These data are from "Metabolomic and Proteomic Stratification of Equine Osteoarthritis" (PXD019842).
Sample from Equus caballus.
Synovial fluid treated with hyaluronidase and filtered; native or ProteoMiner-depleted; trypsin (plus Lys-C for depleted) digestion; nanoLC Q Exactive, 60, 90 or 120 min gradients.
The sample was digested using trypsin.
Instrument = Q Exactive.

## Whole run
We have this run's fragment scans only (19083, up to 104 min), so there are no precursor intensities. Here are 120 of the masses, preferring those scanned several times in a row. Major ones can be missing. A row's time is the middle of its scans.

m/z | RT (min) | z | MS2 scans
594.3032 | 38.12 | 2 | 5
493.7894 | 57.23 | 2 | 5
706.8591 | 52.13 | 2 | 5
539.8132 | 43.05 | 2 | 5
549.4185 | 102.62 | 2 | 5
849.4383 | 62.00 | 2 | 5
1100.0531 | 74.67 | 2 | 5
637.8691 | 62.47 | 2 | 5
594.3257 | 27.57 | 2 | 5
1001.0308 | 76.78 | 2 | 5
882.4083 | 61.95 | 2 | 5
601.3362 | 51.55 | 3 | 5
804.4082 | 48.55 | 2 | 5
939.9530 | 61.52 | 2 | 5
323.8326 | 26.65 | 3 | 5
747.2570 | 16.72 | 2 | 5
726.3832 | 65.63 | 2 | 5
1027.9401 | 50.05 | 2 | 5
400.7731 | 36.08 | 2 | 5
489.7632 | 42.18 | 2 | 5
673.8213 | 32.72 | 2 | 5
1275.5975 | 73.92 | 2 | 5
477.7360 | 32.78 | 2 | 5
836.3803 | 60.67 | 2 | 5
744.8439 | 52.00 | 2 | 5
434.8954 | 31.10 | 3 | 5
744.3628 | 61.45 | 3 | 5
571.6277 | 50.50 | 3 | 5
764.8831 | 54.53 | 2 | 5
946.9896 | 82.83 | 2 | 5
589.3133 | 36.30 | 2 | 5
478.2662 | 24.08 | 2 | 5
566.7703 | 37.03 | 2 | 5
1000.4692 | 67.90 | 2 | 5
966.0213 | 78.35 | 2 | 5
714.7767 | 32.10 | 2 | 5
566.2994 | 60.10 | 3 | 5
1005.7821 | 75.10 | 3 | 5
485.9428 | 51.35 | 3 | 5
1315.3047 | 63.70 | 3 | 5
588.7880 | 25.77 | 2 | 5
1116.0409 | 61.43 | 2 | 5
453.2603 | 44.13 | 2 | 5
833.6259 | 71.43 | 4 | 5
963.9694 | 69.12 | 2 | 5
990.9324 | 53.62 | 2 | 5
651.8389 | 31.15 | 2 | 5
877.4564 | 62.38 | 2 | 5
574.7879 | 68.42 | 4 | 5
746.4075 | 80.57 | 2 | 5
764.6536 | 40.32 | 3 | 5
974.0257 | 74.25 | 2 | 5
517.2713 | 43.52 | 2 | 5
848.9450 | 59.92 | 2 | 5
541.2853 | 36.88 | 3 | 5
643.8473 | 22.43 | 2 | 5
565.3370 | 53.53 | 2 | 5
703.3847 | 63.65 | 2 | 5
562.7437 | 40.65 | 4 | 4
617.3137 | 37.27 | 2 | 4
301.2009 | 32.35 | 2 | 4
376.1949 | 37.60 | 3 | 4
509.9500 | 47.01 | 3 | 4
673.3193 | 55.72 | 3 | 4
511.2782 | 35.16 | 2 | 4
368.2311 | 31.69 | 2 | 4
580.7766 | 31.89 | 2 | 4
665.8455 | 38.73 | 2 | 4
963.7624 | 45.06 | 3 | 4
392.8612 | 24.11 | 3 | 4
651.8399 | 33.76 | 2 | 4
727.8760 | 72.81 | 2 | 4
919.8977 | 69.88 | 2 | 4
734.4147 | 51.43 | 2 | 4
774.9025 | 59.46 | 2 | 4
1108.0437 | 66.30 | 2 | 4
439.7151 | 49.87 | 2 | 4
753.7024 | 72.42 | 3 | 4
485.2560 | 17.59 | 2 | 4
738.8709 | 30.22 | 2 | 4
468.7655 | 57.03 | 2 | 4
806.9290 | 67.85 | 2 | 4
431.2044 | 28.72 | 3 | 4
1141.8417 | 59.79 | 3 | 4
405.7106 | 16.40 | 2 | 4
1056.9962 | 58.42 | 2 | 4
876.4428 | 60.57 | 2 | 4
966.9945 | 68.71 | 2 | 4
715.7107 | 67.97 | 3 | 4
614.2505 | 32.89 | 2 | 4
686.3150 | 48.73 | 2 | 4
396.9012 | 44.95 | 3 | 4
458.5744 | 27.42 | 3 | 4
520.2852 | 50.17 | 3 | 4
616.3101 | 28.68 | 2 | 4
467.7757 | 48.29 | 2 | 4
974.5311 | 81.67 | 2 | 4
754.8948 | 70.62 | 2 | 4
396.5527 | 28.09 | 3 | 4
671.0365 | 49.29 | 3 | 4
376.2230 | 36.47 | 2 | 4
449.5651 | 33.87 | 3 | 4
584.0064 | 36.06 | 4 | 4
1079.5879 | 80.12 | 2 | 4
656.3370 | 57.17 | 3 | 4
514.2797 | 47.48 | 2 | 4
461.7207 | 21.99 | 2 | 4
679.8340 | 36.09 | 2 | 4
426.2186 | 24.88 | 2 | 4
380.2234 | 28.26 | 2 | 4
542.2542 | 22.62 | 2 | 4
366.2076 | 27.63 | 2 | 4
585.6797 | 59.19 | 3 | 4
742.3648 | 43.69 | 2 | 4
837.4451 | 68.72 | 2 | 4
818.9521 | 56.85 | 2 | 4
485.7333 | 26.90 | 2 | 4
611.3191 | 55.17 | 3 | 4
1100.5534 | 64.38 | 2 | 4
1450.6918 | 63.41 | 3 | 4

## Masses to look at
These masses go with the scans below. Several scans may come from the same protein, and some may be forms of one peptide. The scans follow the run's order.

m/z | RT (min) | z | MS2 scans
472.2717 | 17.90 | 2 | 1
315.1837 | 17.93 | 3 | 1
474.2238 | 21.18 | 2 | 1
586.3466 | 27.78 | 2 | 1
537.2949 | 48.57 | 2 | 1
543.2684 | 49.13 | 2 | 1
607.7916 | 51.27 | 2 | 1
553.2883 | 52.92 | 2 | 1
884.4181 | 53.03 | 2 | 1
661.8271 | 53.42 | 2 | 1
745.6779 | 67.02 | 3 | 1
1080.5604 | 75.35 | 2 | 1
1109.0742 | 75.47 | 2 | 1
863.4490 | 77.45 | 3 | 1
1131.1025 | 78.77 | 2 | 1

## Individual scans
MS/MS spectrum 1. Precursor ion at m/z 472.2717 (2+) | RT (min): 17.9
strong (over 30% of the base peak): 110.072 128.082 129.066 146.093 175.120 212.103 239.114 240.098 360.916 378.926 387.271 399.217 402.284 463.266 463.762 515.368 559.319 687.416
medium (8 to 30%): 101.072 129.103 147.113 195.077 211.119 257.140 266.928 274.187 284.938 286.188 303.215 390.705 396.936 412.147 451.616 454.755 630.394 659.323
Explained peaks:
147.113  y1 +K
303.215  y2 +R
402.284  y3 +V
515.368  y4 +L
630.394  y5 +D
687.416  y6 +G
399.217  b7 2+
129.103  y1-H2O
286.188  y2-NH3
239.114  b2-H2O
240.098  b2-NH3
412.147  b4-NH3
390.705  b7-NH3 2+
101.072  a1
463.266  parent-H2O 2+
463.762  parent-NH3 2+
Proposed sequence: QQGDLVRK, 0.99
Protein: Glycine--tRNA ligase (GARS1, F7CMB4)

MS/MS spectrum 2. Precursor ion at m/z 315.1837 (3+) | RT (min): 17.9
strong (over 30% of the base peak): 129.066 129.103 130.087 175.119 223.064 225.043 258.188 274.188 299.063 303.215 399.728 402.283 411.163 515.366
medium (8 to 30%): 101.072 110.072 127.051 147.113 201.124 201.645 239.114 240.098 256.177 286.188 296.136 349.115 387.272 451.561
Same neutral mass as scan 1, in a different charge state and at about the same time. Shared peaks include scan 1's y1, y2, y3 and y4.
Explained peaks:
147.113  y1 +K
303.215  y2 +R
402.283  y3 +V
201.645  y3 2+
515.366  y4 +L
258.188  y4 2+
129.103  y1-H2O
130.087  y1-NH3
286.188  y2-NH3
399.728  y7-NH3 2+
239.114  b2-H2O
240.098  b2-NH3
296.136  b3-H2O
411.163  b4-H2O
101.072  a1
256.177  int. VR
Proposed sequence: QQGDLVRK, 0.99
Protein: Glycine--tRNA ligase (GARS1, F7CMB4)

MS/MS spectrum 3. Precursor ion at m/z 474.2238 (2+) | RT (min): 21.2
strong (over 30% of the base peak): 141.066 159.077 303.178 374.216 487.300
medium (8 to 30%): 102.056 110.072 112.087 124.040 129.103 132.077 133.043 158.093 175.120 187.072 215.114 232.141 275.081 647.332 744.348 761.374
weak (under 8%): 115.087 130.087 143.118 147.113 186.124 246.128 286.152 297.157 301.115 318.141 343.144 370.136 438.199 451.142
Explained peaks:
175.120  y1 +R
232.141  y2 +G
303.178  y3 +A
374.216  y4 +A
487.300  y5 +I
647.332  y6 +C(+57.02)
761.374  y7 +N
187.072  b2 +GE
301.115  b3 +N
158.093  y1-NH3
215.114  y2-NH3
286.152  y3-NH3
744.348  y7-NH3
159.077  a2
275.081  int. NC(+57.02)
102.056  E immonium
112.087  R-NH3 immonium
133.043  C(cam) immonium
Proposed sequence: GENC(+57.02)IAAGR, 0.99
Protein: 10-formyltetrahydrofolate dehydrogenase (ALDH1L1, H9H007)

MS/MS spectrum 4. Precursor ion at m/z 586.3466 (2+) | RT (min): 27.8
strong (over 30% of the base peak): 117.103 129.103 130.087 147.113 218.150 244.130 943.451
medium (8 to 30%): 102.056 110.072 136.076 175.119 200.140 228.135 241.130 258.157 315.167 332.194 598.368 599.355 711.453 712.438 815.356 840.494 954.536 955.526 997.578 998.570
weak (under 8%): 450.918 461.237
Explained peaks:
147.113  y1 +K
218.150  y2 +A
332.194  y3 +N
461.237  y4 +E
258.157  b2 +TR
598.368  b5 +QVL
711.453  b6 +L
840.494  b7 +E
954.536  b8 +N
129.103  y1-H2O
130.087  y1-NH3
200.140  y2-H2O
315.167  y3-NH3
241.130  b2-NH3
102.056  E immonium
Proposed sequence: TRQVLLENAK, 0.99
Protein: a variant or close relative of S-methyl-5'-thioadenosine phosphorylase (LOC100065392, A0A3Q2KL85)

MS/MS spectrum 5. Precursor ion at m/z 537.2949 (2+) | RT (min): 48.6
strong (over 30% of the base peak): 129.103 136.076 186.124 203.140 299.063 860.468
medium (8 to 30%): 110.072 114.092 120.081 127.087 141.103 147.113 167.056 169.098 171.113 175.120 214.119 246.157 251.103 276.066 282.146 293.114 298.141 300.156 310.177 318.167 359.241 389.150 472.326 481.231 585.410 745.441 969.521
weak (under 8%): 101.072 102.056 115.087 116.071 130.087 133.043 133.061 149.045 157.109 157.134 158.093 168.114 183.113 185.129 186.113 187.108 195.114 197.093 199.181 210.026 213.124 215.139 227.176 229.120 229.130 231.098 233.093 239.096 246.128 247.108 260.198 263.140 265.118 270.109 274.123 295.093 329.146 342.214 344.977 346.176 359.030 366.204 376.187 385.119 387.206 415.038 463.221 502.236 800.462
Explained peaks:
175.120  y1 +R
246.157  y2 +A
359.241  y3 +L
472.326  y4 +L
585.410  y5 +I
745.441  y6 +C(+57.02)
860.468  y7 +D
214.119  b2 +NV
329.146  b3 +D
157.109  y1-H2O
158.093  y1-NH3
229.130  y2-NH3
342.214  y3-NH3
197.093  b2-NH3
186.124  a2
387.206  int. C(+57.02)IL
389.150  int. DC(+57.02)I
502.236  int. DC(+57.02)IL
133.043  C(cam) immonium
Proposed sequence: NVDC(+57.02)ILLAR, 0.99
Protein: a variant or close relative of S-methyl-5'-thioadenosine phosphorylase (LOC100065392, A0A3Q2KL85)

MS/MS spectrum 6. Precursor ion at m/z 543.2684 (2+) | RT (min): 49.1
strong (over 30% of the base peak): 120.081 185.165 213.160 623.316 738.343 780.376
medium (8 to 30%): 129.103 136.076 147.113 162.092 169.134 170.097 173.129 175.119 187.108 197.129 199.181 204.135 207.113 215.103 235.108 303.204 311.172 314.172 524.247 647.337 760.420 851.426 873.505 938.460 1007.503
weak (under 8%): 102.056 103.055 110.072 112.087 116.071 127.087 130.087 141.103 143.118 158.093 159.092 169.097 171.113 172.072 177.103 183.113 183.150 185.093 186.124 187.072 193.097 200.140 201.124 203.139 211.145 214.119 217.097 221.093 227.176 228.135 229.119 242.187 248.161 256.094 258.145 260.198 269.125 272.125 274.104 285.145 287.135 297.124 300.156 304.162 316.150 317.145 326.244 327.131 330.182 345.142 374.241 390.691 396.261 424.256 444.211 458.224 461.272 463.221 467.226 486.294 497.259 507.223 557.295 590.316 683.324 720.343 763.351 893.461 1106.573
Explained peaks:
175.119  y1 +R
304.162  y2 +E
467.226  y3 +Y
524.247  y4 +G
623.316  y5 +V
738.343  y6 +D
851.426  y7 +I
938.460  y8 +S
235.108  b2 +FS
463.221  b4 +ID
158.093  y1-NH3
287.135  y2-NH3
507.223  y4-NH3
217.097  b2-H2O
330.182  b3-H2O
207.113  a2
272.125  int. DVG
316.150  int. SID
102.056  E immonium
112.087  R-NH3 immonium
120.081  F immonium
136.076  Y immonium
Proposed sequence: FSIDVGYER, 0.99
Protein: Actin-related protein 3B-like protein (K9K2D8)

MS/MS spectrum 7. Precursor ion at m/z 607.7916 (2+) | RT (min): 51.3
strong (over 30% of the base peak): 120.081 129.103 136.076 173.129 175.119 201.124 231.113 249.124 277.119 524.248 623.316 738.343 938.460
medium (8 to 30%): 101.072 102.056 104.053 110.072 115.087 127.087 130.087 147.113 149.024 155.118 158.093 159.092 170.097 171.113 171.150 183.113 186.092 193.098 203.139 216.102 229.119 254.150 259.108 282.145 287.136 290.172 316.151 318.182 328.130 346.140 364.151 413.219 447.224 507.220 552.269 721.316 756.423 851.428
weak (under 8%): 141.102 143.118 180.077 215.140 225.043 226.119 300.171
Compared with scan 6, the neutral mass is about 129.05 Da heavier. The peaks in common include scan 6's y1, y4, y5, y6, y7 and y8. Moved by the same mass: scan 6's b2 to 364.151 (b3 here).
Explained peaks:
175.119  y1 +R
524.248  y4 +GYE
623.316  y5 +V
738.343  y6 +D
851.428  y7 +I
938.460  y8 +S
277.119  b2 +EF
364.151  b3 +S
158.093  y1-NH3
287.136  y2-NH3
507.220  y4-NH3
721.316  y6-NH3
259.108  b2-H2O
346.140  b3-H2O
102.056  a1
249.124  a2
173.129  int. SI-CO
183.113  int. SI-H2O
201.124  int. SI
229.119  int. ID
316.151  int. SID
120.081  F immonium
136.076  Y immonium
Proposed sequence: EFSIDVGYER, 0.99
Protein: Actin-related protein 3B-like protein (K9K2D8)

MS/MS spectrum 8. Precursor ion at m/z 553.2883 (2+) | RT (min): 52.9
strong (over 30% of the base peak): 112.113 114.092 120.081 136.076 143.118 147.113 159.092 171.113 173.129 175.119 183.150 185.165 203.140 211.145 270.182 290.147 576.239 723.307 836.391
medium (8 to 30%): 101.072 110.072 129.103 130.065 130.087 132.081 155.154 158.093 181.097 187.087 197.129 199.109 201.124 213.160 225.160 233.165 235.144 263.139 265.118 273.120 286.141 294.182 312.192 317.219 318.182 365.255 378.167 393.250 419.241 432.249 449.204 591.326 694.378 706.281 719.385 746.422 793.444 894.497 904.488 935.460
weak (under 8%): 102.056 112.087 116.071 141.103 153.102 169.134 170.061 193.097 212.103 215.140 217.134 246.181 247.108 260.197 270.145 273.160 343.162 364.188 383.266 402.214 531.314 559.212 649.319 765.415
Explained peaks:
175.119  y1 +R
290.147  y2 +D
576.239  y5 +GND
723.307  y6 +F
836.391  y7 +L
935.460  y8 +V
171.113  b2 +GL
270.182  b3 +V
383.266  b4 +L
158.093  y1-NH3
273.120  y2-NH3
559.212  y5-NH3
706.281  y6-NH3
153.102  b2-H2O
365.255  b4-H2O
143.118  a2
185.165  int. LV-CO
213.160  int. LV
318.182  int. LFG
112.087  R-NH3 immonium
120.081  F immonium
Proposed sequence: GLVLFGNDDR, 0.99
Protein: 10-formyltetrahydrofolate dehydrogenase (ALDH1L1, H9H007)

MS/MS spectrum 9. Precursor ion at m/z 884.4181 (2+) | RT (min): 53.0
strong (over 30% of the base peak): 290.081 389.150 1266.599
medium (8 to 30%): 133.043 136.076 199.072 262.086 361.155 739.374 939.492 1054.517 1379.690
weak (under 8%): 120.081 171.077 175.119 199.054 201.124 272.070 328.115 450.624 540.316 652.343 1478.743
Explained peaks:
175.119  y1 +R
652.343  y5
739.374  y6 +S
939.492  y8 +TV
1054.517  y9 +D
1266.599  y11 +PD
1379.690  y12 +L
1478.743  y13 +V
290.081  b2 +C(+57.02)E
389.150  b3 +V
272.070  b2-H2O
133.043  a1
262.086  a2
361.155  a3
201.124  int. TV
328.115  int. PDD
136.076  Y immonium
Proposed sequence: C(+57.02)EVLPDDTVSSLYNR, 0.99
Protein: 10-formyltetrahydrofolate dehydrogenase (ALDH1L1, H9H007)

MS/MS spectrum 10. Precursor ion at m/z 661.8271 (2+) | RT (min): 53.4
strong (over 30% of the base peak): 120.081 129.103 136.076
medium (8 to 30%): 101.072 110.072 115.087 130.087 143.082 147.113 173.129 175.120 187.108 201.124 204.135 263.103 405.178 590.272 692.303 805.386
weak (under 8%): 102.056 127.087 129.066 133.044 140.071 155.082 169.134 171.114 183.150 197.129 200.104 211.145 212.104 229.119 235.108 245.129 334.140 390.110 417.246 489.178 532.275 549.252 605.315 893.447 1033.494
Explained peaks:
147.113  y1 +K
204.135  y2 +G
417.246  y4 +NV
532.275  y5 +D
692.303  y6 +C(+57.02)
805.386  y7 +I
1033.494  y9 +DI
143.082  b2 +AA
405.178  b4 +FD
129.103  y1-H2O
130.087  y1-NH3
187.108  y2-NH3
115.087  a2
201.124  int. DI-CO
229.119  int. DI
235.108  int. FD-CO
263.103  int. FD
334.140  int. AFD
390.110  int. C(+57.02)DN
489.178  int. C(+57.02)DNV
120.081  F immonium
133.044  C(cam) immonium
Proposed sequence: AAFDIIC(+57.02)DNVGK, 0.99
Protein: FAS-associated death domain protein (FADD, F6S6C9)

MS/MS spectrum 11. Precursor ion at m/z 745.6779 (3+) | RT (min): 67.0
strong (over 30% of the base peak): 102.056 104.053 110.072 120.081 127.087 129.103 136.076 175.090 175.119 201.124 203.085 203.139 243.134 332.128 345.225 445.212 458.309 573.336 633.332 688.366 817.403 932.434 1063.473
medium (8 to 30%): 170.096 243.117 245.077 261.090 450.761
Explained peaks:
175.119  y1 +R
345.225  y3 +AV
458.309  y4 +I
573.336  y5 +D
688.366  y6 +D
817.403  y7 +E
932.434  y8 +D
1063.473  y9 +M
203.085  b2 +AM
332.128  b3 +E
445.212  b4 +L
175.090  a2
243.134  int. EL
245.077  int. ED
261.090  int. ME
102.056  E immonium
104.053  M immonium
Proposed sequence: AMELLQEEDLMDEDDIAVR, 0.99
Protein: C4a anaphylatoxin (LOC100059239, A0A9L0R7H5)

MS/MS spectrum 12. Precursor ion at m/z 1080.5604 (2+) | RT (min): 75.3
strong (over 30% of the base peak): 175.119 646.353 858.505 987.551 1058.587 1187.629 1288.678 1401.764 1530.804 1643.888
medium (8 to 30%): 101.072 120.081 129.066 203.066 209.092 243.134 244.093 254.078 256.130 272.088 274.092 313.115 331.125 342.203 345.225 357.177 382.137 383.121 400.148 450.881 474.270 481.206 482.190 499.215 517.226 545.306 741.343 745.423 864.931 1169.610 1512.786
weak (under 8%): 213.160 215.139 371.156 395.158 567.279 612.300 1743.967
Explained peaks:
175.119  y1 +R
345.225  y3 +AV
474.270  y4 +E
545.306  y5 +A
646.353  y6 +T
745.423  y7 +V
858.505  y8 +L
987.551  y9 +E
1058.587  y10 +A
1187.629  y11 +E
1288.678  y12 +T
1401.764  y13 +L
1530.804  y14 +E
1643.888  y15 +L
129.066  b2 +GA
244.093  b3 +D
331.125  b4 +S
517.226  b6 +SV
1169.610  y11-H2O
1512.786  y14-H2O
313.115  b4-H2O
400.148  b5-H2O
499.215  b6-H2O
612.300  b7-H2O
741.343  b8-H2O
101.072  a2
203.066  int. DS
213.160  int. VL
215.139  int. LT
243.134  int. LE
342.203  int. VLE
Proposed sequence: GADSSVLELTEAELVTAEAVR, 0.99
Protein: 10-formyltetrahydrofolate dehydrogenase (ALDH1L1, H9H007)

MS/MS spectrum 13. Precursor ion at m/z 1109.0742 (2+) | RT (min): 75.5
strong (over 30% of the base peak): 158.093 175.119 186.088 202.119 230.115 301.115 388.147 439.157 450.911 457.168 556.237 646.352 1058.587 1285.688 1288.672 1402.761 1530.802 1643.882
Explained peaks:
175.119  y1 +R
646.352  y6
1058.587  y10
1288.672  y12 +TE
1530.802  y14 +EL
1643.882  y15 +L
186.088  b2 +(+57.02)-GA
301.115  b3 +D
388.147  b4 +S
457.168  b5-H2O
556.237  b6-H2O
158.093  a2
Proposed sequence: (+57.02)-GADSSVLELTEAELVTAEAVR, 0.40
Protein: 10-formyltetrahydrofolate dehydrogenase (ALDH1L1, H9H007), if the peptide is right

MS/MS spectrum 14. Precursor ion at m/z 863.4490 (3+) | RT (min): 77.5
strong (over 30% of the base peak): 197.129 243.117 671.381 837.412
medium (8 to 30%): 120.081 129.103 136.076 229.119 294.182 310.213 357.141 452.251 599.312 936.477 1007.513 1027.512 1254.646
Explained peaks:
294.182  y2 +FK
452.251  y4 +SA
837.412  y8
936.477  y9 +V
1007.513  y10 +A
197.129  b2 +PV
310.213  b3 +L
671.381  b6 +PYT
1027.512  b10
1254.646  b13 +VAG
129.103  y1-H2O
229.119  int. VE
357.141  int. PGSD
120.081  F immonium
136.076  Y immonium
Proposed sequence: PVLPYTPGSDVAGVVEAVGDNVSAFK, 0.90
Protein: Quinone oxidoreductase (CRYZ, F6WB51)

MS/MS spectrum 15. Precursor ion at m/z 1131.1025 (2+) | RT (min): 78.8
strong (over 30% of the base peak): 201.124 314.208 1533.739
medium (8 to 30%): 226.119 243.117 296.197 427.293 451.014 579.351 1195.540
Explained peaks:
1195.540  y10
1533.739  y13 +PQI
201.124  b2 +SL
314.208  b3 +L
427.293  b4 +L
296.197  b3-H2O
226.119  int. PQ
Proposed sequence: SLLLSTIPQIGSMEWSETLR, 0.90
Protein: S-methyl-5'-thioadenosine phosphorylase (LOC100065392, A0A3Q2KL85)

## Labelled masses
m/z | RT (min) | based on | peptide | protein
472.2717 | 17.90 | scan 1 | QQGDLVRK | GARS1
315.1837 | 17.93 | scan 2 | QQGDLVRK | GARS1
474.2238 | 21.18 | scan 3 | GENC(+57.02)IAAGR | ALDH1L1
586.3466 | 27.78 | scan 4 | TRQVLLENAK | a variant or close relative of S-methyl-5'-thioadenosine phosphorylase (A0A3Q2KL85)
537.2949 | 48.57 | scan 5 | NVDC(+57.02)ILLAR | a variant or close relative of S-methyl-5'-thioadenosine phosphorylase (A0A3Q2KL85)
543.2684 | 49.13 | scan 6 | FSIDVGYER | Actin-related protein 3B-like protein (K9K2D8)
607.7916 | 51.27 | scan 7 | EFSIDVGYER | Actin-related protein 3B-like protein (K9K2D8)
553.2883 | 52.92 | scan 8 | GLVLFGNDDR | ALDH1L1
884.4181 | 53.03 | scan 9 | C(+57.02)EVLPDDTVSSLYNR | ALDH1L1
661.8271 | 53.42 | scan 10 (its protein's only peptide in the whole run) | AAFDIIC(+57.02)DNVGK | FADD (rests on one peptide)
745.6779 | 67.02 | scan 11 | AMELLQEEDLMDEDDIAVR | C4a anaphylatoxin (A0A9L0R7H5)
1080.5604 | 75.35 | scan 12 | GADSSVLELTEAELVTAEAVR | ALDH1L1
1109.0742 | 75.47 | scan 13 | (+57.02)-GADSSVLELTEAELVTAEAVR (only a guess) | ALDH1L1, if the peptide is right
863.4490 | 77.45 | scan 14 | PVLPYTPGSDVAGVVEAVGDNVSAFK | CRYZ
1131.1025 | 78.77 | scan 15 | SLLLSTIPQIGSMEWSETLR | S-methyl-5'-thioadenosine phosphorylase (A0A3Q2KL85)

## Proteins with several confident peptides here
- Scans 3, 8, 9 and 12: 4 peptides of 10-formyltetrahydrofolate dehydrogenase (ALDH1L1, H9H007). These scans cover residues 152-166, 276-285, 320-340 and 716-724 of its 914 residues. Scan 13 may belong here too.
- Scans 4, 5 and 15: 3 peptides of S-methyl-5'-thioadenosine phosphorylase (LOC100065392, A0A3Q2KL85) or of its close relatives.
- Scans 6 and 7: 2 peptides of Actin-related protein 3B-like protein (K9K2D8). These scans cover residues 247-256 of its 399 residues.